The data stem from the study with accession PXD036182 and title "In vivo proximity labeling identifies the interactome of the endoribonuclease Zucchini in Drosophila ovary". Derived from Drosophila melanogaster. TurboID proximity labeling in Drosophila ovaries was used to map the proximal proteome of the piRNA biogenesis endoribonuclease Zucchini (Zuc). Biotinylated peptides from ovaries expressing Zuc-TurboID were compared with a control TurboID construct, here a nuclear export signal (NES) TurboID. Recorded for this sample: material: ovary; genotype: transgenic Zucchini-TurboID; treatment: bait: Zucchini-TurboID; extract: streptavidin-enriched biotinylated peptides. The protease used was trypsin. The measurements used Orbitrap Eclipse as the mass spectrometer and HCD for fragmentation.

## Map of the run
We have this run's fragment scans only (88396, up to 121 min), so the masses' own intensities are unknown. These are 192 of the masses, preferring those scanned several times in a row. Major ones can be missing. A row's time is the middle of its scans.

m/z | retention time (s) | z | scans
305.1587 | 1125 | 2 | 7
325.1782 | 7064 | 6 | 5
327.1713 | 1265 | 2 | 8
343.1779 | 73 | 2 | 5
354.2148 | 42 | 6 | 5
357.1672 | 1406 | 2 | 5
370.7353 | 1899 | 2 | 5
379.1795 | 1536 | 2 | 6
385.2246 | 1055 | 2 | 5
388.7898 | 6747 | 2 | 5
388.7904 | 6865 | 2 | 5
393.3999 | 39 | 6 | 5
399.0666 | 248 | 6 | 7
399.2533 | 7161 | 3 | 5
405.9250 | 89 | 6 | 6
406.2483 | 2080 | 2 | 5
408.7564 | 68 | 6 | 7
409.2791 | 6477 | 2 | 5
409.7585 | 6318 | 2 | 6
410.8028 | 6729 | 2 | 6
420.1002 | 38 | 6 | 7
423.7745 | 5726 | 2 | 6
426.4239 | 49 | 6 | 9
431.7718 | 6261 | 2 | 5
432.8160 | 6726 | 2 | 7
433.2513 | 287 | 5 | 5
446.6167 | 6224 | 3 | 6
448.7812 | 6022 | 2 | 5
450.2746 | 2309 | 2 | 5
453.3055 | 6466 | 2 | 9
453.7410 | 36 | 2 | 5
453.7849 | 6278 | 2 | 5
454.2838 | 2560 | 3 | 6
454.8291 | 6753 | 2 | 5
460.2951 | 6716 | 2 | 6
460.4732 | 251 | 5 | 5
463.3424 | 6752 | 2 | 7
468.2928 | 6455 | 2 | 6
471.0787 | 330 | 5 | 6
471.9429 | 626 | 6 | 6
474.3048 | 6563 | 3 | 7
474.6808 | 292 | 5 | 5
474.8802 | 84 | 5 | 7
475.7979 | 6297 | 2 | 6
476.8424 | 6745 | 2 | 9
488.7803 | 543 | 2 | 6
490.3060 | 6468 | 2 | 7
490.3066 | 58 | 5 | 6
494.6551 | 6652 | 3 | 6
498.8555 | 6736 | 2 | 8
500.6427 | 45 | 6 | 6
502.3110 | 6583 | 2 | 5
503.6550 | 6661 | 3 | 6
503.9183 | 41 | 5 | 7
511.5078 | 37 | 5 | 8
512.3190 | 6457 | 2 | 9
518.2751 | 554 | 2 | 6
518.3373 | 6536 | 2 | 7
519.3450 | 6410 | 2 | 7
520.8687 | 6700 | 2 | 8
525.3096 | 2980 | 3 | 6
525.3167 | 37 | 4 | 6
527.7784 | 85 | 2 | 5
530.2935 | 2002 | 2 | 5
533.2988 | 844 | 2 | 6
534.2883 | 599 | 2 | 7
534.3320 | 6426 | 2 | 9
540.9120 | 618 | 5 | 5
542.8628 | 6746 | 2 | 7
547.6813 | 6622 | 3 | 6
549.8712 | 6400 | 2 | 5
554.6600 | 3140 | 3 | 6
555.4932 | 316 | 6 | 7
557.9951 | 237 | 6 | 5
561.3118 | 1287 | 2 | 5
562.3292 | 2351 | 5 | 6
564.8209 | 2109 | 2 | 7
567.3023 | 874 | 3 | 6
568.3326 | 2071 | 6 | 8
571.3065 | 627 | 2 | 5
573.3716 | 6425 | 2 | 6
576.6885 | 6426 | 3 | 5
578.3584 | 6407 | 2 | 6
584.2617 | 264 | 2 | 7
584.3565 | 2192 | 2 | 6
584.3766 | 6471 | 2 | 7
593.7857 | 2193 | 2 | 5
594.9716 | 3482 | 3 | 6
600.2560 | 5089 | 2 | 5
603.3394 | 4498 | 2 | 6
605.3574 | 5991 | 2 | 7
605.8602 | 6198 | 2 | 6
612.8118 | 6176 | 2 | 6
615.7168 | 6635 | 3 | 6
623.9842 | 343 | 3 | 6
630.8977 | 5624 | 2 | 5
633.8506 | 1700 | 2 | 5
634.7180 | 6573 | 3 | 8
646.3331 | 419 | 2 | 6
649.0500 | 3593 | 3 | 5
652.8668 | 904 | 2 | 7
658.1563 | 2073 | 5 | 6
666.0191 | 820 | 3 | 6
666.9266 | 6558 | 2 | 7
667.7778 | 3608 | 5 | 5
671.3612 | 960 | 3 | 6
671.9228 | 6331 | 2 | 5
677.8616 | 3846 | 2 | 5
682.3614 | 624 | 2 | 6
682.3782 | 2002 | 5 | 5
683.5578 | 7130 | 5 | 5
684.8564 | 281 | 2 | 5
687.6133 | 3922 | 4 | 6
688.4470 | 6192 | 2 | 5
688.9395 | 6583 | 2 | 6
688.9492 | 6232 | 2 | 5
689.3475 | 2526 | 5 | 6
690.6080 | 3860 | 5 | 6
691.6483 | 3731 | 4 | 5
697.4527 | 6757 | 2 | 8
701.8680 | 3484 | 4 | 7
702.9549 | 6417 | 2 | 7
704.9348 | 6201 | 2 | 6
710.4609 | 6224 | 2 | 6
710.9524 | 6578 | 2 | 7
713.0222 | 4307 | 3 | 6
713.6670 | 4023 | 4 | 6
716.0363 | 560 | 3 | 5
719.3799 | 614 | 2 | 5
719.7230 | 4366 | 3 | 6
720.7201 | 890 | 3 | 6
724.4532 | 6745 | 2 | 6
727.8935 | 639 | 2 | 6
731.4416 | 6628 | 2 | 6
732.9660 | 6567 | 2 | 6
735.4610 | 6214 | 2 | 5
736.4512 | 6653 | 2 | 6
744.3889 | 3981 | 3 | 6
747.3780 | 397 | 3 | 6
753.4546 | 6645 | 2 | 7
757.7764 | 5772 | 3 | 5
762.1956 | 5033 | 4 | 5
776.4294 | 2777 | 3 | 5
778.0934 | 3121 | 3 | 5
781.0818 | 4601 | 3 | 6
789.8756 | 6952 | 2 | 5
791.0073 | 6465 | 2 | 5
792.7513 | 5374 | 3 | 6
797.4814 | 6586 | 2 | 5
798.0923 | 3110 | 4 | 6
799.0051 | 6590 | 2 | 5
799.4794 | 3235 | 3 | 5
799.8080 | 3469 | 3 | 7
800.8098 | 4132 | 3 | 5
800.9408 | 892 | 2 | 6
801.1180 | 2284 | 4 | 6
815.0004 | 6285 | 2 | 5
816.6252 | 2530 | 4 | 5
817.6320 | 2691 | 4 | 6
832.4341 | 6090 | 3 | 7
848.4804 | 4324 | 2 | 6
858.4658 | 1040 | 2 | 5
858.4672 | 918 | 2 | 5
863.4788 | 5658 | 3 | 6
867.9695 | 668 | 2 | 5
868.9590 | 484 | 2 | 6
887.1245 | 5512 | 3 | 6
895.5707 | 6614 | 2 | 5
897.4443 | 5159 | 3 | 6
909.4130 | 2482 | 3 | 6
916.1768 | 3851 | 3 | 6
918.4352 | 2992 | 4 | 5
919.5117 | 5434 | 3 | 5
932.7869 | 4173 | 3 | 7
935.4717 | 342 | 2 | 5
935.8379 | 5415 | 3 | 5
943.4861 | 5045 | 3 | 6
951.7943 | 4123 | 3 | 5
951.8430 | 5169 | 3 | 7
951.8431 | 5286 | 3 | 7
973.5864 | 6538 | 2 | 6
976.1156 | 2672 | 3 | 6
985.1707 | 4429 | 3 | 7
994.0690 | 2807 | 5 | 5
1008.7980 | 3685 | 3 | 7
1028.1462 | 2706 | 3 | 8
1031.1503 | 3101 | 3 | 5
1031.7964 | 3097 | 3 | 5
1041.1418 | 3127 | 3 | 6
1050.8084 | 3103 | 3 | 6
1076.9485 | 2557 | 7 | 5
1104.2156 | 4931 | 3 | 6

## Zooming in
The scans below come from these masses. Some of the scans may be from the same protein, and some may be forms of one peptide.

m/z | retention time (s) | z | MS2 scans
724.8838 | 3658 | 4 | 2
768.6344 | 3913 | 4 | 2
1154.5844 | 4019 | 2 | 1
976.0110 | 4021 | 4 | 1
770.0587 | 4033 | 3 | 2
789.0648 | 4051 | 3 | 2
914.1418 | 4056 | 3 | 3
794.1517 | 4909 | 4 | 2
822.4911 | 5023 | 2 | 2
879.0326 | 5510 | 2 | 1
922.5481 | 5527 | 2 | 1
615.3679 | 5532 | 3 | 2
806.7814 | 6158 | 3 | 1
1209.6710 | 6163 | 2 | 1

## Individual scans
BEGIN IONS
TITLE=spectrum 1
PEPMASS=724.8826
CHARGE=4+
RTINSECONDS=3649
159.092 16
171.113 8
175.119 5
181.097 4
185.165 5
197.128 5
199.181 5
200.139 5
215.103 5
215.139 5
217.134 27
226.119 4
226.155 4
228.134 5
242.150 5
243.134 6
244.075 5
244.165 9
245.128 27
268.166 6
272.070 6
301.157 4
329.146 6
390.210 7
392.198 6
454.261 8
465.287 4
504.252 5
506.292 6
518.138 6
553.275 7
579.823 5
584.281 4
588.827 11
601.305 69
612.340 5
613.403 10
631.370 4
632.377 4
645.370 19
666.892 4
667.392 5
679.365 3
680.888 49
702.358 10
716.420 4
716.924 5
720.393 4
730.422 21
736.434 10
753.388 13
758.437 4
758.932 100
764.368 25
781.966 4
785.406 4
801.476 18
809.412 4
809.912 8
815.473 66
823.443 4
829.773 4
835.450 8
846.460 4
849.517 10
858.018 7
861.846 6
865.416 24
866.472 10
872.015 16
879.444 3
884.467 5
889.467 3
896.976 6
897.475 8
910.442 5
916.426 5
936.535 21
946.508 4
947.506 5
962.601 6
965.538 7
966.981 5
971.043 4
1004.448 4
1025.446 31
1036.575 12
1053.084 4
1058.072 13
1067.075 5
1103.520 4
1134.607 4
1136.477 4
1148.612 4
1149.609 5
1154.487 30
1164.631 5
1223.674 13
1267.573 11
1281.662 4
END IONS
Identified fragments: 175.119 -> y1+, 390.210 -> y4+, 504.252 -> y5+, 601.305 -> y6+, 301.157 -> y6++, 764.368 -> y7+, 865.416 -> y8+, 1025.446 -> y9+, 1154.487 -> y10+, 1267.573 -> y11+, 217.134 -> b3++, 588.827 -> b11++, 645.370 -> b12++, 680.888 -> b13++, 454.261 -> b13+++, 730.422 -> b14++, 758.932 -> b15++, 506.292 -> b15+++, 815.473 -> b16++, 872.015 -> b17++, 936.535 -> b18++, 1067.075 -> b20++, 1148.612 -> b21++, 584.281 -> y6-NH3+, 1136.477 -> y10-H2O+, 579.823 -> b11-H2O++, 1058.072 -> b20-H2O++, 171.113 -> int AV, 215.139 -> int LE-CO, 228.134 -> int AVG, 243.134 -> int LE
Candidate: RYLRSTGAALSIAVGLLEC[Carbamidomethyl]TYPNTGGR
Reliability: 0.99
Another precursor seems to contribute: VDNVKEYQKVVDAEWQILYNKLAK (4+, m/z 724.14): 215.103 -> b2+, 329.146 -> b3+, 736.434 -> y6+, 849.517 -> y7+, 962.601 -> y8+

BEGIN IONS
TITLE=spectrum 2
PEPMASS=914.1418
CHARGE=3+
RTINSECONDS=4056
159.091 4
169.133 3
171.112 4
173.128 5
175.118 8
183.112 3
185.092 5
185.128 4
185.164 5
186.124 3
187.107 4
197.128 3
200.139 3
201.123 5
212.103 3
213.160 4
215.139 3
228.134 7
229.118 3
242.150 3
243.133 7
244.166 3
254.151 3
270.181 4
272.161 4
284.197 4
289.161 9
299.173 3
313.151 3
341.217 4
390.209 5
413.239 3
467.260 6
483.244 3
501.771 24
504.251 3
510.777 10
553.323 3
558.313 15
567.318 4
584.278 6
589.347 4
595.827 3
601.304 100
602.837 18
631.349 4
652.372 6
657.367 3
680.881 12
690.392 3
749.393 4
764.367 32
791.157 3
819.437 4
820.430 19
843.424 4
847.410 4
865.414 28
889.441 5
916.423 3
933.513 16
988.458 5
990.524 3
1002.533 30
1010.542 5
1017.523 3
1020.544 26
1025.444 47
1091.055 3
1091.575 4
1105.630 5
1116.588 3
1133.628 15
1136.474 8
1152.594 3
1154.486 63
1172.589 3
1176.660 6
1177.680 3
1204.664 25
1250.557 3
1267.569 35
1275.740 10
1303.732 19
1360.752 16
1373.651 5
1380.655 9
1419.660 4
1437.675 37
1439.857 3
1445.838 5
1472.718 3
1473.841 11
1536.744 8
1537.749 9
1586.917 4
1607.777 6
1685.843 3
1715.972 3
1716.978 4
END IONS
Against scan 1, the neutral mass is about 156.10 Da lighter. Shared peaks include that scan's y4+, y5+, y6+, y7+, y8+, y9+, y10+ and y11+. Moved by the same mass, divided by the ion's charge: that scan's b11++ to 510.777 (b10++ here), b12++ to 567.318 (b11++ here), b13++ to 602.837 (b12++ here), b14++ to 652.372 (b13++ here), b15++ to 680.881 (b14++ here).
Identified fragments: 175.118 -> y1+, 289.161 -> y3+, 390.209 -> y4+, 504.251 -> y5+, 601.304 -> y6+, 764.367 -> y7+, 865.414 -> y8+, 1025.444 -> y9+, 1154.486 -> y10+, 1267.569 -> y11+, 1380.655 -> y12+, 1437.675 -> y13+, 1536.744 -> y14+, 1607.777 -> y15+, 749.393 -> b7+, 820.430 -> b8+, 933.513 -> b9+, 467.260 -> b9++, 1020.544 -> b10+, 510.777 -> b10++, 1133.628 -> b11+, 567.318 -> b11++, 1204.664 -> b12+, 602.837 -> b12++, 1303.732 -> b13+, 652.372 -> b13++, 1360.752 -> b14+, 680.881 -> b14++, 1473.841 -> b15+, 1586.917 -> b16+, 1715.972 -> b17+, 584.278 -> y6-NH3+, 847.410 -> y8-H2O+, 1136.474 -> y10-H2O+, 1419.660 -> y13-H2O+, 1002.533 -> b10-H2O+, 501.771 -> b10-H2O++, 558.313 -> b11-H2O++, 1105.630 -> a11+, 1275.740 -> a13+, 1445.838 -> a15+, 171.112 -> int AV, 173.128 -> int LS-CO, 183.112 -> int LS-H2O, 185.128 -> int AL, 201.123 -> int LS, 212.103 -> int PN, 215.139 -> int LE-CO, 228.134 -> int AVG, 243.133 -> int LE, 254.151 -> int ALS-H2O, 270.181 -> int VGL, 272.161 -> int ALS, 284.197 -> int IAV, 313.151 -> int PNT, 341.217 -> int IAVG, 413.239 -> int GLLE, 1537.749 -> y14+ isotope, 1716.978 -> b17+ isotope
Candidate: YLRSTGAALSIAVGLLEC[Carbamidomethyl]TYPNTGGR
Reliability: 0.99

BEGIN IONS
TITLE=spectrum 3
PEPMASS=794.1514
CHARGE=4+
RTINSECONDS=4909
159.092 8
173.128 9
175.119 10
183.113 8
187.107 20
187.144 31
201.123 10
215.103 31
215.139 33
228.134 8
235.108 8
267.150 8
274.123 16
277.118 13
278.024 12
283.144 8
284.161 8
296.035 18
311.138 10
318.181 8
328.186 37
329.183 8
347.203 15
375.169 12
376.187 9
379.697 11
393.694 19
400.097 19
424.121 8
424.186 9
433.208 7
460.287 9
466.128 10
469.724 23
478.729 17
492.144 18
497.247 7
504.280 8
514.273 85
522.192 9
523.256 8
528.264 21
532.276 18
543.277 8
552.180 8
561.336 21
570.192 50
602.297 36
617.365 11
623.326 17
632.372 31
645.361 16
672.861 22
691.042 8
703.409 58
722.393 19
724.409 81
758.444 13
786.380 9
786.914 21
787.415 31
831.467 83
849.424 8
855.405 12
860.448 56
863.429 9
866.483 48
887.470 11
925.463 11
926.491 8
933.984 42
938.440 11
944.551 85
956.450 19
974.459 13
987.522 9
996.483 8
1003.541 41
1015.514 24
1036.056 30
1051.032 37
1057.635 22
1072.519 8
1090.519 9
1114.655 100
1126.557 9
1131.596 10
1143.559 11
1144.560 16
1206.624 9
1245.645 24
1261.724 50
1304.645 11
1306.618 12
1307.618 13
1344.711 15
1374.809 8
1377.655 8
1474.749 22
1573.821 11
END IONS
Identified fragments: 175.119 -> y1+, 514.273 -> y5+, 724.409 -> y7+, 866.483 -> y9+, 1003.541 -> y10+, 1131.596 -> y11+, 1245.645 -> y12+, 623.326 -> y12++, 1344.711 -> y13+, 672.861 -> y13++, 722.393 -> y14++, 786.914 -> y15++, 860.448 -> y16++, 933.984 -> y17++, 1015.514 -> y18++, 1051.032 -> y19++, 274.123 -> b2+, 375.169 -> b3+, 602.297 -> b5+, 786.380 -> b7+, 974.459 -> b9+, 1144.560 -> b11+, 1307.618 -> b12+, 497.247 -> y5-NH3+, 925.463 -> y17-NH3++, 855.405 -> b8-H2O+, 956.450 -> b9-H2O+, 1126.557 -> b11-H2O+, 329.183 -> int TLN, 376.187 -> int FEV, 424.186 -> int FFE, 523.256 -> int FFEV, 543.277 -> int PSSTVA, 787.415 -> y15++ isotope
Candidate: LC[Carbamidomethyl]TLNPSSTVAYFFEVVNQHAAPIPQGGR
Reliability: 0.99
Another precursor seems to contribute: DVLFGLLQAATIATR (2+, m/z 794.96): 215.103 -> b2+, 328.186 -> b3+, 347.203 -> y3+, 460.287 -> y4+, 532.276 -> b5+, 561.336 -> y5+, 632.372 -> y6+, 645.361 -> b6+, 703.409 -> y7+, 758.444 -> b7+, 831.467 -> y8+, 944.551 -> y9+, 1057.635 -> y10+, 1114.655 -> y11+, 1261.724 -> y12+, 1374.809 -> y13+

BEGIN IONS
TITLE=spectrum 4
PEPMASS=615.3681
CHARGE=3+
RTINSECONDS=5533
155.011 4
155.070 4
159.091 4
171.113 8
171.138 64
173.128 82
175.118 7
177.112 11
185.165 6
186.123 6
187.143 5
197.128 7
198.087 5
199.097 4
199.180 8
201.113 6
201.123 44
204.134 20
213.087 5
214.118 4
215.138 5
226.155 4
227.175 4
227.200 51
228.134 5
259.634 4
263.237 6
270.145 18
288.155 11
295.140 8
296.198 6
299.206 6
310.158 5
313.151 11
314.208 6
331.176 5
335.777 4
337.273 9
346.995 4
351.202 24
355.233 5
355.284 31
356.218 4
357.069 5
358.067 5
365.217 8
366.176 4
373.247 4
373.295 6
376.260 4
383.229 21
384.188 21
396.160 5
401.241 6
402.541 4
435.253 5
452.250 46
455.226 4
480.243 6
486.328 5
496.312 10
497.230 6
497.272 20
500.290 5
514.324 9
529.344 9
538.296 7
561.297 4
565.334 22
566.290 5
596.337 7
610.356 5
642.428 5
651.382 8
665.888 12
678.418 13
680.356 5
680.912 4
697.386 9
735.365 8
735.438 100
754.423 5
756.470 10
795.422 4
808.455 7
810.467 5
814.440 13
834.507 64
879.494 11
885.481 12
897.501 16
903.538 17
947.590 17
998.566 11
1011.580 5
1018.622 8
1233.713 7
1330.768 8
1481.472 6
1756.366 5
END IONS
Identified fragments: 204.134 -> y2+, 351.202 -> y3+, 452.250 -> y4+, 565.334 -> y5+, 678.418 -> y6+, 735.438 -> y7+, 834.507 -> y8+, 947.590 -> y9+, 1018.622 -> y10+, 1233.713 -> y12+, 1330.768 -> y13+, 665.888 -> y13++, 201.123 -> b2+, 288.155 -> b3+, 401.241 -> b4+, 514.324 -> b5+, 897.501 -> b9+, 186.123 -> y2-H2O+, 270.145 -> b3-H2O+, 383.229 -> b4-H2O+, 496.312 -> b5-H2O+, 808.455 -> b8-H2O+, 879.494 -> b9-H2O+, 173.128 -> a2+, 373.247 -> a4+, 486.328 -> a5+, 171.113 -> int GL, 187.143 -> int IT-CO, 197.128 -> int IT-H2O, 199.180 -> int LL-CO, 215.138 -> int IT, 227.175 -> int LL, 295.140 -> int PTN-H2O, 296.198 -> int LSL-H2O, 313.151 -> int PTN, 314.208 -> int LSL, 384.188 -> int PTNA, 497.272 -> int PTNAL, 596.337 -> int PTNALV
Candidate: SLSLLPTNALVGLITFGK
Reliability: 0.99

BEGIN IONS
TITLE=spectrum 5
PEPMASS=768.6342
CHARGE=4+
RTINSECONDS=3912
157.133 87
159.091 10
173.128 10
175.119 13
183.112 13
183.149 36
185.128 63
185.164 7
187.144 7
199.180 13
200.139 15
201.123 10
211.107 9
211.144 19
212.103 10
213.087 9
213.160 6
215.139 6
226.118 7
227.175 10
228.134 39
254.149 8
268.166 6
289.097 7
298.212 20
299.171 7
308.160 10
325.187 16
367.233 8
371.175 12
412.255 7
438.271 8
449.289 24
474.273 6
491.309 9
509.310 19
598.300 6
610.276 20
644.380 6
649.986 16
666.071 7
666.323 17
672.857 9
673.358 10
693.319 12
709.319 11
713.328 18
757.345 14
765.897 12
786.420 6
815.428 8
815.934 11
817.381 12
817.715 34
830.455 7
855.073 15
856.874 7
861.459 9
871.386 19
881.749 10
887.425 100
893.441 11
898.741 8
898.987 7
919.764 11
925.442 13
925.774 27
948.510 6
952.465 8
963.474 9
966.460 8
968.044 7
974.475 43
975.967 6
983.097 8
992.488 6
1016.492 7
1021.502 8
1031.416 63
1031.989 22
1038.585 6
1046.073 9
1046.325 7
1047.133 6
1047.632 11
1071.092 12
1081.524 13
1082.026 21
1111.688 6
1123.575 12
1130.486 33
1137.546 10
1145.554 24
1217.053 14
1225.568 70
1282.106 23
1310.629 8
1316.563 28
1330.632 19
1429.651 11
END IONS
Identified fragments: 175.119 -> y1+, 610.276 -> y4+, 757.345 -> y5+, 871.386 -> y6+, 1031.416 -> y7+, 1130.486 -> y8+, 1316.563 -> y9+, 1429.651 -> y10+, 974.475 -> y14++, 649.986 -> y14+++, 1031.989 -> y15++, 1081.524 -> y16++, 1145.554 -> y17++, 1225.568 -> y18++, 817.381 -> y18+++, 1282.106 -> y19++, 855.073 -> y19+++, 1330.632 -> y20++, 887.425 -> y20+++, 925.442 -> y21+++, 185.128 -> b2+, 298.212 -> b3+, 412.255 -> b4+, 509.310 -> b5+, 1217.053 -> y18-NH3++, 157.133 -> a2+, 183.149 -> int PL-CO, 199.180 -> int IL-CO, 200.139 -> int AK, 211.144 -> int PL, 212.103 -> int NP, 227.175 -> int IL, 228.134 -> int LN, 289.097 -> int C[Carbamidomethyl]Q, 325.187 -> int LNP, 371.175 -> int PLC[Carbamidomethyl], 438.271 -> int ILNP, 598.300 -> int PLC[Carbamidomethyl]QV, 713.328 -> int PLC[Carbamidomethyl]QVD, 159.091 -> W immonium, 817.715 -> y18+++ isotope, 925.774 -> y21+++ isotope, 1082.026 -> y16++ isotope
Candidate: AILNPLC[Carbamidomethyl]QVDYRAKLWVC[Carbamidomethyl]NFC[Carbamidomethyl]FQR
Reliability: 0.99

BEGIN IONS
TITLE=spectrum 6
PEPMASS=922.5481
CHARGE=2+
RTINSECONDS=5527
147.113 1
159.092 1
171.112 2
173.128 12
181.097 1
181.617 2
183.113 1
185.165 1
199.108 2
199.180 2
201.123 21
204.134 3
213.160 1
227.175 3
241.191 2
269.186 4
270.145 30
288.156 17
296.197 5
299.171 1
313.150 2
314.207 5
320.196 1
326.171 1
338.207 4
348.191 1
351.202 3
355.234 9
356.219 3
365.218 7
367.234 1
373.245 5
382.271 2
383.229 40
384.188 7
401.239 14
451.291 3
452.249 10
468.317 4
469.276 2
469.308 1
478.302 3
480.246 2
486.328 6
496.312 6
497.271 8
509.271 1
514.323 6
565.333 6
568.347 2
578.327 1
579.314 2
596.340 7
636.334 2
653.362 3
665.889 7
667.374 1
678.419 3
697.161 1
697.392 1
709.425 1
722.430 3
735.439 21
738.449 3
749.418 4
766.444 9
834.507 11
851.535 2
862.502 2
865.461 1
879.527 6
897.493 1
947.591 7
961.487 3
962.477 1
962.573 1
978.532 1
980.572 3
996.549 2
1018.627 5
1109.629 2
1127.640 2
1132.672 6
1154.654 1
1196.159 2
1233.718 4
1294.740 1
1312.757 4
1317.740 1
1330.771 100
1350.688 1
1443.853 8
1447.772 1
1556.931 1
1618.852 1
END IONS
Same neutral mass as scan 4, at another charge and at about the same time. Recurring here: scan 4's y6+, y7+, y8+, y9+, y10+, y12+, y13+ and y13++.
Identified fragments: 147.113 -> y1+, 204.134 -> y2+, 351.202 -> y3+, 452.249 -> y4+, 565.333 -> y5+, 678.419 -> y6+, 735.439 -> y7+, 834.507 -> y8+, 947.591 -> y9+, 1018.627 -> y10+, 1132.672 -> y11+, 1233.718 -> y12+, 1330.771 -> y13+, 665.889 -> y13++, 1443.853 -> y14+, 722.430 -> y14++, 1556.931 -> y15+, 201.123 -> b2+, 288.156 -> b3+, 401.239 -> b4+, 514.323 -> b5+, 1312.757 -> y13-H2O+, 183.113 -> b2-H2O+, 270.145 -> b3-H2O+, 383.229 -> b4-H2O+, 496.312 -> b5-H2O+, 173.128 -> a2+, 373.245 -> a4+, 486.328 -> a5+, 171.112 -> int GL, 181.097 -> int PT-H2O, 185.165 -> int LV-CO, 199.108 -> int PT, 199.180 -> int LL-CO, 213.160 -> int LV, 227.175 -> int LL, 296.197 -> int LSL-H2O, 299.171 -> int NAL, 313.150 -> int PTN, 314.207 -> int LSL, 384.188 -> int PTNA, 497.271 -> int PTNAL, 596.340 -> int PTNALV
Candidate: SLSLLPTNALVGLITFGK
Reliability: 0.99

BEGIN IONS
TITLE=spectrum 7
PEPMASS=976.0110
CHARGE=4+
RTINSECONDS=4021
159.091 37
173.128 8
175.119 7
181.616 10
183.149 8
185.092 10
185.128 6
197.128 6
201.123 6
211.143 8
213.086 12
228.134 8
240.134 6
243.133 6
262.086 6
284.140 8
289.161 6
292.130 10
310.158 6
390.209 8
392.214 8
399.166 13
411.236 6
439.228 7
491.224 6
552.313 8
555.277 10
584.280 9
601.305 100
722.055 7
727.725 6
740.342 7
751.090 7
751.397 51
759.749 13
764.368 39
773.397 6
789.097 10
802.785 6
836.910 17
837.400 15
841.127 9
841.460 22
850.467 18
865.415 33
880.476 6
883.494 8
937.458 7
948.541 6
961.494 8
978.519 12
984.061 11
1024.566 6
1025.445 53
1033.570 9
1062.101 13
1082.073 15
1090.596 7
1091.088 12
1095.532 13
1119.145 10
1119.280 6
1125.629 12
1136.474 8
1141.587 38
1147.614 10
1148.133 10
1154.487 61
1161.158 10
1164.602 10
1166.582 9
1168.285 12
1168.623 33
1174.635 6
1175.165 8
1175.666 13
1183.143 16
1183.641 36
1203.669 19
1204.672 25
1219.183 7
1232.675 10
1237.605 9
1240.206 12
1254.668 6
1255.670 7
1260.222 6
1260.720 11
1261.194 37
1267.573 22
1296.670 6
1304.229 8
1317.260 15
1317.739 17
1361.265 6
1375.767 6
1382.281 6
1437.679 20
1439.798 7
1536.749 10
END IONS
Compared with scan 1, the neutral mass is about 1004.51 Da heavier. The peaks in common include scan 1's y1+, y4+, y6+, y7+, y8+, y9+, y10+ and y11+. Shifted by that mass, divided by the ion's charge: scan 1's b11++ to 1091.088 (b20++ here), b12++ to 1147.614 (b21++ here), b13++ to 1183.143 (b22++ here), b13+++ to 789.097 (b22+++ here), b14++ to 1232.675 (b23++ here).
Identified fragments: 175.119 -> y1+, 289.161 -> y3+, 390.209 -> y4+, 601.305 -> y6+, 764.368 -> y7+, 865.415 -> y8+, 1025.445 -> y9+, 1154.487 -> y10+, 1267.573 -> y11+, 1437.679 -> y13+, 1536.749 -> y14+, 1168.285 -> y33+++, 213.086 -> b2+, 399.166 -> b3+, 1091.088 -> b20++, 727.725 -> b20+++, 1147.614 -> b21++, 1183.143 -> b22++, 789.097 -> b22+++, 1232.675 -> b23++, 1261.194 -> b24++, 841.127 -> b24+++, 1317.739 -> b25++, 584.280 -> y6-NH3+, 1136.474 -> y10-H2O+, 1082.073 -> b20-H2O++, 1174.635 -> b22-NH3++, 185.092 -> a2+, 173.128 -> int LS-CO, 185.128 -> int AL, 197.128 -> int PV, 201.123 -> int LS, 228.134 -> int AVG, 243.133 -> int LE, 262.086 -> int C[Carbamidomethyl]T, 284.140 -> int PW, 411.236 -> int PQGK, 159.091 -> W immonium, 841.460 -> b24+++ isotope, 1168.623 -> y33+++ isotope, 1183.641 -> b22++ isotope
Candidate: DPWPVPQGKRYLRSTGAALSIAVGLLEC[Carbamidomethyl]TYPNTGGR
Reliability: 0.90

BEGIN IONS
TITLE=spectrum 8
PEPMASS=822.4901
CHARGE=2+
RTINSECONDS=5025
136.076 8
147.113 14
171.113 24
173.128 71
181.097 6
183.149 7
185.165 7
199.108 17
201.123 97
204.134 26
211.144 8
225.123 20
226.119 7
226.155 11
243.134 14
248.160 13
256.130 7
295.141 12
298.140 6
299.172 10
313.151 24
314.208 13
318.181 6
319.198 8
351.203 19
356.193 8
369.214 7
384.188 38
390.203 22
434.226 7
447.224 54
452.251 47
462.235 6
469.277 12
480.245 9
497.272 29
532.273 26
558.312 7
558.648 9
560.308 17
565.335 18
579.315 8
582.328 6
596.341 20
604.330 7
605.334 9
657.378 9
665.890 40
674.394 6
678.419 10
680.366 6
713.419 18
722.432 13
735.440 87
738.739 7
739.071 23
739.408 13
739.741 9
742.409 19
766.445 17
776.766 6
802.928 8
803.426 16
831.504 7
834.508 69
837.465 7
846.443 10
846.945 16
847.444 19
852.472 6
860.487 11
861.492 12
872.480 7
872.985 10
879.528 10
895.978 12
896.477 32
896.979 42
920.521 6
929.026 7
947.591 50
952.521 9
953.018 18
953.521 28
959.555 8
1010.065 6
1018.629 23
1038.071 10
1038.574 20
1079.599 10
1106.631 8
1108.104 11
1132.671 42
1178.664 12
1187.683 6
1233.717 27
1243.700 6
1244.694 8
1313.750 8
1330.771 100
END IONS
Relative to scan 6, this peptide measures about 200.12 Da lighter. Recurring here: that scan's y8+, y9+, y10+, y11+, y12+, y13+, y13++ and y14++. Moved by the same mass: scan 6's b5+ to 314.208 (b3+ here).
Identified fragments: 147.113 -> y1+, 204.134 -> y2+, 351.203 -> y3+, 452.251 -> y4+, 565.335 -> y5+, 678.419 -> y6+, 735.440 -> y7+, 834.508 -> y8+, 947.591 -> y9+, 1018.629 -> y10+, 1132.671 -> y11+, 1233.717 -> y12+, 1330.771 -> y13+, 665.890 -> y13++, 722.432 -> y14++, 201.123 -> b2+, 314.208 -> b3+, 1313.750 -> y13-NH3+, 657.378 -> y13-NH3++, 713.419 -> y14-H2O++, 680.366 -> b7-NH3+, 173.128 -> a2+, 171.113 -> int GL, 181.097 -> int PT-H2O, 183.149 -> int LP-CO, 199.108 -> int PT, 211.144 -> int LP, 295.141 -> int PTN-H2O, 299.172 -> int NAL, 313.151 -> int PTN, 384.188 -> int PTNA, 497.272 -> int PTNAL, 596.341 -> int PTNALV
Candidate: SLLPTNALVGLITFGK
Reliability: 0.99

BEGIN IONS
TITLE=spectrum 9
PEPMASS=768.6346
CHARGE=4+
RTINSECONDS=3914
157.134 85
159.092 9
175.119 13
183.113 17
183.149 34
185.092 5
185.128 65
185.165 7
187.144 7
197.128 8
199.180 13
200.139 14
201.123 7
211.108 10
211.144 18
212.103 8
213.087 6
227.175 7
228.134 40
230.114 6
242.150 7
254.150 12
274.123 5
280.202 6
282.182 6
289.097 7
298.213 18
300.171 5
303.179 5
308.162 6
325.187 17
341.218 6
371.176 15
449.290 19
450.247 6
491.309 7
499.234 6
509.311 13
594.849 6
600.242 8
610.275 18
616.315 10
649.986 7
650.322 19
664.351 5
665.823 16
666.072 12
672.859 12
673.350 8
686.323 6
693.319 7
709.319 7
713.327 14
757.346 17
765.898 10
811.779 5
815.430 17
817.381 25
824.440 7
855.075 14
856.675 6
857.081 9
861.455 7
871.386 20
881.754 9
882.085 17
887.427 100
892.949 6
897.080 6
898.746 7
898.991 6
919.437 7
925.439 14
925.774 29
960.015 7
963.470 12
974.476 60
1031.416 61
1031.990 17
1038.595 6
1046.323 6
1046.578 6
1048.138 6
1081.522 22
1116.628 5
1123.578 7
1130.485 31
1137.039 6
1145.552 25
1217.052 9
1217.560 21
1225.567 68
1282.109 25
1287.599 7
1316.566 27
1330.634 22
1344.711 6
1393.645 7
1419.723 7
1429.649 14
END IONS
The same precursor as scan 5 and at about the same time. Shared peaks include that scan's y17++, y18++, y18+++, y19++, y19+++, y20++, y20+++ and y21+++.
Identified fragments: 175.119 -> y1+, 303.179 -> y2+, 450.247 -> y3+, 610.275 -> y4+, 757.346 -> y5+, 871.386 -> y6+, 1031.416 -> y7+, 1130.485 -> y8+, 1316.566 -> y9+, 1429.649 -> y10+, 892.949 -> y13++, 974.476 -> y14++, 649.986 -> y14+++, 1031.990 -> y15++, 1081.522 -> y16++, 1145.552 -> y17++, 1225.567 -> y18++, 817.381 -> y18+++, 1282.109 -> y19++, 855.075 -> y19+++, 1330.634 -> y20++, 887.427 -> y20+++, 925.439 -> y21+++, 185.128 -> b2+, 298.213 -> b3+, 509.311 -> b5+, 1137.039 -> y17-NH3++, 1217.052 -> y18-NH3++, 280.202 -> b3-H2O+, 157.134 -> a2+, 183.149 -> int PL-CO, 199.180 -> int IL-CO, 200.139 -> int AK, 211.144 -> int PL, 212.103 -> int NP, 227.175 -> int IL, 228.134 -> int LN, 274.123 -> int LC[Carbamidomethyl], 289.097 -> int C[Carbamidomethyl]Q, 300.171 -> int LW, 325.187 -> int LNP, 341.218 -> int ILN, 371.176 -> int PLC[Carbamidomethyl], 499.234 -> int PLC[Carbamidomethyl]Q, 713.327 -> int PLC[Carbamidomethyl]QVD, 159.092 -> W immonium, 925.774 -> y21+++ isotope, 1217.560 -> y18-NH3++ isotope
Candidate: AILNPLC[Carbamidomethyl]QVDYRAKLWVC[Carbamidomethyl]NFC[Carbamidomethyl]FQR
Reliability: 0.99

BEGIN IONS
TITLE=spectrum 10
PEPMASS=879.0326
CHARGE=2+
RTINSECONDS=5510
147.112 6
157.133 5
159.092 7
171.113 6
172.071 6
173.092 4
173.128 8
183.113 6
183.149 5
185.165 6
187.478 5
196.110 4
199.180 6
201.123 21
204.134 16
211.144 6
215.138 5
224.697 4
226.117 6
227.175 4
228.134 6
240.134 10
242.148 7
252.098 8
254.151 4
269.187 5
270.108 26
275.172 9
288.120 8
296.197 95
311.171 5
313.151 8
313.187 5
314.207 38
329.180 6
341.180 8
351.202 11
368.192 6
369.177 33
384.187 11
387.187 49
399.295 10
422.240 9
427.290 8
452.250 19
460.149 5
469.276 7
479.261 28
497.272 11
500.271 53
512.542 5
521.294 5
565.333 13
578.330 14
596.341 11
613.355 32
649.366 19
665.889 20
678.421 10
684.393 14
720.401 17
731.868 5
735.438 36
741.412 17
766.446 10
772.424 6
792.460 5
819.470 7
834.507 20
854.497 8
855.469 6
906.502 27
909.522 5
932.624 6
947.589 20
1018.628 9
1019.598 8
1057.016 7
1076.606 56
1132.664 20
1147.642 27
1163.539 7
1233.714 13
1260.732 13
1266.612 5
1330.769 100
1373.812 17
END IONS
Against scan 6, this peptide measures about 87.03 Da lighter. Shared peaks include scan 6's y7+, y8+, y9+, y10+, y11+, y12+, y13+ and y13++. Moved by the same mass: scan 6's b3+ to 201.123 (b2+ here), b4+ to 314.207 (b3+ here), b5+ to 427.290 (b4+ here).
Identified fragments: 147.112 -> y1+, 204.134 -> y2+, 351.202 -> y3+, 452.250 -> y4+, 565.333 -> y5+, 678.421 -> y6+, 735.438 -> y7+, 834.507 -> y8+, 947.589 -> y9+, 1018.628 -> y10+, 1132.664 -> y11+, 1233.714 -> y12+, 1330.769 -> y13+, 665.889 -> y13++, 201.123 -> b2+, 314.207 -> b3+, 427.290 -> b4+, 183.113 -> b2-H2O+, 296.197 -> b3-H2O+, 792.460 -> b8-H2O+, 173.128 -> a2+, 399.295 -> a4+, 313.151 -> int PTN, 384.187 -> int PTNA, 497.272 -> int PTNAL, 596.341 -> int PTNALV
Candidate: LSLLPTNALVGLITFGK
Reliability: 0.99

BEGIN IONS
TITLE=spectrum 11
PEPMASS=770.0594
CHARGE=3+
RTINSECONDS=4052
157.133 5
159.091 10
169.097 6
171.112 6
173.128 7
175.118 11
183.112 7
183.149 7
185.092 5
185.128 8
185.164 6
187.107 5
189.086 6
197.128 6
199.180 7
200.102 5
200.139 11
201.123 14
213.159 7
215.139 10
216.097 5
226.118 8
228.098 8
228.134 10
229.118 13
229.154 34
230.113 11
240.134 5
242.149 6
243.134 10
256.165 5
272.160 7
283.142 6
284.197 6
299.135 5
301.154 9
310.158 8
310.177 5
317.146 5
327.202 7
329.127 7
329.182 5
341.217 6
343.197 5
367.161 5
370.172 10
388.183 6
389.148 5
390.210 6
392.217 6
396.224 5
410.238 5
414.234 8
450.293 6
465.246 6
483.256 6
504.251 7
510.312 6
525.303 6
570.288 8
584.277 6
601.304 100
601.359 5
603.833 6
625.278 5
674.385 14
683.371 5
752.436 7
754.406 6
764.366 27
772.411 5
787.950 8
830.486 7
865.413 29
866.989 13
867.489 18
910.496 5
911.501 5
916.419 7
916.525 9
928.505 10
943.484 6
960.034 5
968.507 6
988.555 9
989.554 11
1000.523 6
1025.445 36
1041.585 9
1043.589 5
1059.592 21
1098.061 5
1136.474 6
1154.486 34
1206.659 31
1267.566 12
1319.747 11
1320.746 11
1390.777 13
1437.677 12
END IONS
Compared with scan 2, the neutral mass is about 432.25 Da lighter. Recurring here: scan 2's y5+, y6+, y7+, y8+, y9+, y10+, y11+ and y13+. Moved by the same mass: scan 2's b7+ to 317.146 (b4+ here), b8+ to 388.183 (b5+ here), b12+ to 772.411 (b9+ here), b14+ to 928.505 (b11+ here), b15+ to 1041.585 (b12+ here).
Identified fragments: 175.118 -> y1+, 390.210 -> y4+, 504.251 -> y5+, 601.304 -> y6+, 301.154 -> y6++, 764.366 -> y7+, 865.413 -> y8+, 1025.445 -> y9+, 1154.486 -> y10+, 1267.566 -> y11+, 1437.677 -> y13+, 189.086 -> b2+, 317.146 -> b4+, 388.183 -> b5+, 772.411 -> b9+, 928.505 -> b11+, 1041.585 -> b12+, 584.277 -> y6-NH3+, 1136.474 -> y10-H2O+, 625.278 -> y11-H2O++, 228.098 -> b3-H2O+, 299.135 -> b4-H2O+, 370.172 -> b5-H2O+, 483.256 -> b6-H2O+, 570.288 -> b7-H2O+, 683.371 -> b8-H2O+, 754.406 -> b9-H2O+, 910.496 -> b11-H2O+, 200.102 -> int GAA, 216.097 -> int TGG, 228.134 -> int AVG, 230.113 -> int TGA, 256.165 -> int AAL, 272.160 -> int ALS, 284.197 -> int IAV, 341.217 -> int IAVG, 343.197 -> int AALS, 911.501 -> b11-H2O+ isotope
Candidate: STGAALSIAVGLLEC[Carbamidomethyl]TYPNTGGR
Reliability: 0.99
Another precursor seems to contribute: LDC[Carbamidomethyl]SVSAALAIFASARPPGIYK (3+, m/z 769.74): 229.118 -> b2+, 310.177 -> y2+, 389.148 -> b3+, 674.385 -> y6+, 830.486 -> y7+, 988.555 -> y9+, 1059.592 -> y10+, 1206.659 -> y11+, 1319.747 -> y12+, 1390.777 -> y13+

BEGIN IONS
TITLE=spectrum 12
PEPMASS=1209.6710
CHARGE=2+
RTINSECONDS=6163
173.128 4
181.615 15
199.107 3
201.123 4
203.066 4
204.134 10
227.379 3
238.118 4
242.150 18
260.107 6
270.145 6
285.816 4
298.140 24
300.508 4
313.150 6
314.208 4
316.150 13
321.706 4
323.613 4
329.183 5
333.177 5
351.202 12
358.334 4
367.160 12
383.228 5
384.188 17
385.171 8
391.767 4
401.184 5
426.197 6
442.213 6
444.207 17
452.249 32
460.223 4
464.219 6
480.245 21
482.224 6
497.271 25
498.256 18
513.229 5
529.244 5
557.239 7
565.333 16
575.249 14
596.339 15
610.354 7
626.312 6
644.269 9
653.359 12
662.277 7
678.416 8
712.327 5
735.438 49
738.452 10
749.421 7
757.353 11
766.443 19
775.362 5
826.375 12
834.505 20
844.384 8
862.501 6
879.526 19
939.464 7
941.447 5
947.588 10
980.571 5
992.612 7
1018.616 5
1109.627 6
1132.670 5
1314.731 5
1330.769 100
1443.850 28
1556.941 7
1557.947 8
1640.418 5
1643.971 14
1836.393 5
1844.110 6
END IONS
Against scan 4, this peptide measures about 574.24 Da heavier. Recurring here: scan 4's y3+, y4+, y5+, y6+, y7+, y8+, y9+ and y13+. Moved by the same mass: that scan's b2+ to 775.362 (b7+ here).
Identified fragments: 204.134 -> y2+, 351.202 -> y3+, 452.249 -> y4+, 565.333 -> y5+, 678.416 -> y6+, 735.438 -> y7+, 834.505 -> y8+, 947.588 -> y9+, 1132.670 -> y11+, 1330.769 -> y13+, 1443.850 -> y14+, 1556.941 -> y15+, 1643.971 -> y16+, 203.066 -> b2+, 316.150 -> b3+, 444.207 -> b4+, 575.249 -> b5+, 662.277 -> b6+, 775.362 -> b7+, 298.140 -> b3-H2O+, 426.197 -> b4-H2O+, 557.239 -> b5-H2O+, 644.269 -> b6-H2O+, 757.353 -> b7-H2O+, 844.384 -> b8-H2O+, 173.128 -> int SL-CO, 199.107 -> int PT, 201.123 -> int SL, 242.150 -> int LQ, 260.107 -> int QM, 313.150 -> int PTN, 314.208 -> int LSL, 329.183 -> int SLQ, 384.188 -> int PTNA, 460.223 -> int SLQM, 497.271 -> int PTNAL, 596.339 -> int PTNALV, 1557.947 -> y15+ isotope
Candidate: DSLQMSLSLLPTNALVGLITFGK
Reliability: 0.99

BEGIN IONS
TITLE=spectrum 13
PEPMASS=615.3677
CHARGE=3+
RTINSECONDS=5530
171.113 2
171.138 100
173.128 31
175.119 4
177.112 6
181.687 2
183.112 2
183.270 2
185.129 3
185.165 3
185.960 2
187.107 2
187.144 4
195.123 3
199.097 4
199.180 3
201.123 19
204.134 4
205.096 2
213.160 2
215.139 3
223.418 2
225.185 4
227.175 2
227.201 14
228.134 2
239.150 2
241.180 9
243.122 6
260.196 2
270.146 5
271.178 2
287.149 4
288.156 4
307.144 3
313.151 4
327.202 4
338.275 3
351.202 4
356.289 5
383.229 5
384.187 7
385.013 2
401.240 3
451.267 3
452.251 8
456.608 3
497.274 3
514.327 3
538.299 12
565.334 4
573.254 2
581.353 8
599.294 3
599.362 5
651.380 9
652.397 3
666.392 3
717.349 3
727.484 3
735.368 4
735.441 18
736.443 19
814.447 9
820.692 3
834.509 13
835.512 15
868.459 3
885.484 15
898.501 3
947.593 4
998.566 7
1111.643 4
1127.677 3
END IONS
The same neutral mass as scan 6, at another charge and at about the same time. Shared peaks include that scan's b5+, y2+, y3+, y4+, y5+, y7+, y8+ and y9+.
Identified fragments: 204.134 -> y2+, 351.202 -> y3+, 452.251 -> y4+, 565.334 -> y5+, 735.441 -> y7+, 834.509 -> y8+, 947.593 -> y9+, 201.123 -> b2+, 288.156 -> b3+, 401.240 -> b4+, 514.327 -> b5+, 187.107 -> y2-NH3+, 183.112 -> b2-H2O+, 270.146 -> b3-H2O+, 383.229 -> b4-H2O+, 173.128 -> a2+, 313.151 -> int PTN, 384.187 -> int PTNA, 497.274 -> int PTNAL
Candidate: SLSLLPTNALVGLITFGK
Reliability: 0.99

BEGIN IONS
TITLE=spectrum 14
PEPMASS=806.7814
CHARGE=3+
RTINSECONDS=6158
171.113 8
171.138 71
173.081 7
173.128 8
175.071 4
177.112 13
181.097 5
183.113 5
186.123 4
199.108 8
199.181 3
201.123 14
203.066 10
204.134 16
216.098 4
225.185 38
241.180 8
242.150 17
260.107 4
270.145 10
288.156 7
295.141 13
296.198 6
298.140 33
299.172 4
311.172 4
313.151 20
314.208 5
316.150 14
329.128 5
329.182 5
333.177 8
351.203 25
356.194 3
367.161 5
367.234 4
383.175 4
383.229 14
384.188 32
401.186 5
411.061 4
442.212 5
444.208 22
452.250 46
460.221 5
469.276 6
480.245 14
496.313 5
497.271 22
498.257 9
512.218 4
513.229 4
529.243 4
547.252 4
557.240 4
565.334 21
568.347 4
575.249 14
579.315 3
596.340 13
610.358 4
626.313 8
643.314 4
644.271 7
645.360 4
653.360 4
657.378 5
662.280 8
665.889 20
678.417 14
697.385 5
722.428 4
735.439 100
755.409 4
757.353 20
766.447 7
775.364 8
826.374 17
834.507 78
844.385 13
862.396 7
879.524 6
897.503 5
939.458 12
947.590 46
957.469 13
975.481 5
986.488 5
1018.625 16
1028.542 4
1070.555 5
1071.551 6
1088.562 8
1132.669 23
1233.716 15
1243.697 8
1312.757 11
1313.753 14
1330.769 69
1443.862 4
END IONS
The same neutral mass as scan 12, in a different charge state and at about the same time. Shared peaks include that scan's y5+, y6+, y7+, y8+, y9+, y11+, y13+ and y14+.
Identified fragments: 204.134 -> y2+, 351.203 -> y3+, 452.250 -> y4+, 565.334 -> y5+, 678.417 -> y6+, 735.439 -> y7+, 834.507 -> y8+, 947.590 -> y9+, 1018.625 -> y10+, 1132.669 -> y11+, 1233.716 -> y12+, 1330.769 -> y13+, 665.889 -> y13++, 1443.862 -> y14+, 722.428 -> y14++, 203.066 -> b2+, 316.150 -> b3+, 444.208 -> b4+, 575.249 -> b5+, 662.280 -> b6+, 775.364 -> b7+, 862.396 -> b8+, 975.481 -> b9+, 1088.562 -> b10+, 186.123 -> y2-H2O+, 1312.757 -> y13-H2O+, 1313.753 -> y13-NH3+, 657.378 -> y13-NH3++, 298.140 -> b3-H2O+, 557.240 -> b5-H2O+, 644.271 -> b6-H2O+, 757.353 -> b7-H2O+, 844.385 -> b8-H2O+, 957.469 -> b9-H2O+, 1070.555 -> b10-H2O+, 175.071 -> a2+, 288.156 -> a3+, 547.252 -> a5+, 171.113 -> int GL, 173.128 -> int SL-CO, 181.097 -> int PT-H2O, 183.113 -> int SL-H2O, 199.108 -> int PT, 201.123 -> int SL, 216.098 -> int TN, 242.150 -> int LQ, 260.107 -> int QM, 295.141 -> int PTN-H2O, 296.198 -> int LSL-H2O, 299.172 -> int NAL, 311.172 -> int SLQ-H2O, 313.151 -> int PTN, 314.208 -> int LSL, 329.182 -> int SLQ, 384.188 -> int PTNA, 460.221 -> int SLQM, 497.271 -> int PTNAL, 596.340 -> int PTNALV, 1071.551 -> b10-H2O+ isotope
Candidate: DSLQMSLSLLPTNALVGLITFGK
Reliability: 0.99

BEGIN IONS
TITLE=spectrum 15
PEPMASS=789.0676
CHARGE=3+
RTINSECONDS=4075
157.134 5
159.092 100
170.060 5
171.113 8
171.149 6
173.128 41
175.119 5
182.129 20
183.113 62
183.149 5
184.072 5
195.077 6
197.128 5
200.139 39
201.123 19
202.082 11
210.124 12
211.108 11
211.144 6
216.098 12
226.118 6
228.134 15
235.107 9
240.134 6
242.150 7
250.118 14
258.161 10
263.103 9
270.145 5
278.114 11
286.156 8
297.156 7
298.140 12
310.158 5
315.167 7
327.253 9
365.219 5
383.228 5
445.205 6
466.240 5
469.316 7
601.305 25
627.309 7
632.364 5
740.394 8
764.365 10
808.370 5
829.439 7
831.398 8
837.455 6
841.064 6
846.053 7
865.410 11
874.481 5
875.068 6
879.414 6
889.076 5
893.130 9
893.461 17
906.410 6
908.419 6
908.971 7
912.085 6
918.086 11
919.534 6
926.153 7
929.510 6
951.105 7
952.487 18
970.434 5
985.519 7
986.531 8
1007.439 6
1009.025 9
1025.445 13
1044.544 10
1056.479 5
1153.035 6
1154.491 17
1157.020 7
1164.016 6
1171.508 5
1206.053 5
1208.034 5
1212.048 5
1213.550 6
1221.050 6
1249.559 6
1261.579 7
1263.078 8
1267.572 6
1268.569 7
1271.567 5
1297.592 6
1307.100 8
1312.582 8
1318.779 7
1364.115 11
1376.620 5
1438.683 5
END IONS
Identified fragments: 175.119 -> y1+, 601.305 -> y6+, 764.365 -> y7+, 865.410 -> y8+, 1025.445 -> y9+, 1154.491 -> y10+, 1267.572 -> y11+, 445.205 -> b5+, 829.439 -> b9+, 985.519 -> b11+, 1007.439 -> y9-H2O+, 1249.559 -> y11-H2O+, 952.487 -> y18-NH3++, 627.309 -> b7-H2O+, 740.394 -> b8-H2O+, 986.531 -> b11+ isotope, 1268.569 -> y11+ isotope
Candidate: [Carbamidomethyl]-STGAALSIAVGLLEC[Carbamidomethyl]TYPNTGGR
Reliability: 0.30

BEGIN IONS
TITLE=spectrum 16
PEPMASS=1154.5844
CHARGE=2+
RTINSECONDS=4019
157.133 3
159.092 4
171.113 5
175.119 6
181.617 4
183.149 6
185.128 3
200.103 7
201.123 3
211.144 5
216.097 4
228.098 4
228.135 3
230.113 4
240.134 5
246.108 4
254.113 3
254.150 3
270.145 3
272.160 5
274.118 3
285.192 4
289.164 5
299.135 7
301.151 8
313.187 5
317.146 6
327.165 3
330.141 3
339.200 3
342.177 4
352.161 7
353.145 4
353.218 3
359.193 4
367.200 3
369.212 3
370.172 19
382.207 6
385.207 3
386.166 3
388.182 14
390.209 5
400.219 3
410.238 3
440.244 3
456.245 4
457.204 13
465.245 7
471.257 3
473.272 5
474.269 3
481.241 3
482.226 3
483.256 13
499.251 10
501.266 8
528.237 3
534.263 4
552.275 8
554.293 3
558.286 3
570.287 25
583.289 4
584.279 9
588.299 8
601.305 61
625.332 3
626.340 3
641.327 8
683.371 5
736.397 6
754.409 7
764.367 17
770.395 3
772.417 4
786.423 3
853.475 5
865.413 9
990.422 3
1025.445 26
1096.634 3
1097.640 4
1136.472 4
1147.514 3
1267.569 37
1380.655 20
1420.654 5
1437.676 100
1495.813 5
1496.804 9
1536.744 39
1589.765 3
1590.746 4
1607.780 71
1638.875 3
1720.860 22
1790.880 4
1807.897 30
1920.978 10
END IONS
The same neutral mass as scan 11, at another charge. Shared peaks include that scan's y1+, y4+, y6+, y7+, y8+, y9+, y11+ and y13+.
Identified fragments: 175.119 -> y1+, 289.164 -> y3+, 390.209 -> y4+, 601.305 -> y6+, 764.367 -> y7+, 865.413 -> y8+, 1025.445 -> y9+, 1267.569 -> y11+, 1380.655 -> y12+, 1437.676 -> y13+, 1536.744 -> y14+, 1607.780 -> y15+, 1720.860 -> y16+, 1807.897 -> y17+, 1920.978 -> y18+, 246.108 -> b3+, 317.146 -> b4+, 388.182 -> b5+, 501.266 -> b6+, 588.299 -> b7+, 772.417 -> b9+, 583.289 -> y6-H2O+, 584.279 -> y6-NH3+, 1136.472 -> y10-H2O+, 1420.654 -> y13-NH3+, 1589.765 -> y15-H2O+, 1590.746 -> y15-NH3+, 1790.880 -> y17-NH3+, 228.098 -> b3-H2O+, 299.135 -> b4-H2O+, 370.172 -> b5-H2O+, 483.256 -> b6-H2O+, 570.287 -> b7-H2O+, 683.371 -> b8-H2O+, 754.409 -> b9-H2O+, 853.475 -> b10-H2O+, 473.272 -> a6+, 157.133 -> int AL-CO, 171.113 -> int AV, 185.128 -> int AL, 200.103 -> int GAA, 201.123 -> int LS, 216.097 -> int NT, 228.135 -> int AVG, 230.113 -> int TGA, 254.150 -> int ALS-H2O, 272.160 -> int ALS, 301.151 -> int TGAA, 313.187 -> int GAAL, 330.141 -> int NTGG
Candidate: STGAALSIAVGLLEC[Carbamidomethyl]TYPNTGGR
Reliability: 0.99

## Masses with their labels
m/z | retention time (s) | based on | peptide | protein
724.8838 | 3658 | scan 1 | RYLRSTGAALSIAVGLLEC[Carbamidomethyl]TYPNTGGR | Sec23
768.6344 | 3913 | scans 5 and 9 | AILNPLC[Carbamidomethyl]QVDYRAKLWVC[Carbamidomethyl]NFC[Carbamidomethyl]FQR | Sec23
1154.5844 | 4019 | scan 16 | STGAALSIAVGLLEC[Carbamidomethyl]TYPNTGGR | Sec23
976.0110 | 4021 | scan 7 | DPWPVPQGKRYLRSTGAALSIAVGLLEC[Carbamidomethyl]TYPNTGGR | Sec23
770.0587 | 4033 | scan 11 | STGAALSIAVGLLEC[Carbamidomethyl]TYPNTGGR | Sec23
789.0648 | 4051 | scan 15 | [Carbamidomethyl]-STGAALSIAVGLLEC[Carbamidomethyl]TYPNTGGR (only a guess) | Sec23, if the peptide is right
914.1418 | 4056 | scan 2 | YLRSTGAALSIAVGLLEC[Carbamidomethyl]TYPNTGGR | Sec23
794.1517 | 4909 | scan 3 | LC[Carbamidomethyl]TLNPSSTVAYFFEVVNQHAAPIPQGGR | Sec23
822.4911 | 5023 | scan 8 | SLLPTNALVGLITFGK | Sec23
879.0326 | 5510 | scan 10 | LSLLPTNALVGLITFGK | Sec23
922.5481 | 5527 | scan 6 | SLSLLPTNALVGLITFGK | Sec23
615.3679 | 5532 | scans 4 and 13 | SLSLLPTNALVGLITFGK | Sec23
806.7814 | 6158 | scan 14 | DSLQMSLSLLPTNALVGLITFGK | Sec23
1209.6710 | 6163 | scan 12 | DSLQMSLSLLPTNALVGLITFGK | Sec23

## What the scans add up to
- Scans 1, 2, 3, 4, 5, 6, 7, 8, 9, 10, 11, 12, 13, 14 and 16: 10 peptides of Protein transport protein SEC23 (Sec23, A0A0B4K5Z8). These scans cover residues 68-91, 149-171, 258-293 and 456-484 of its 781 residues. Scan 15 may belong here too.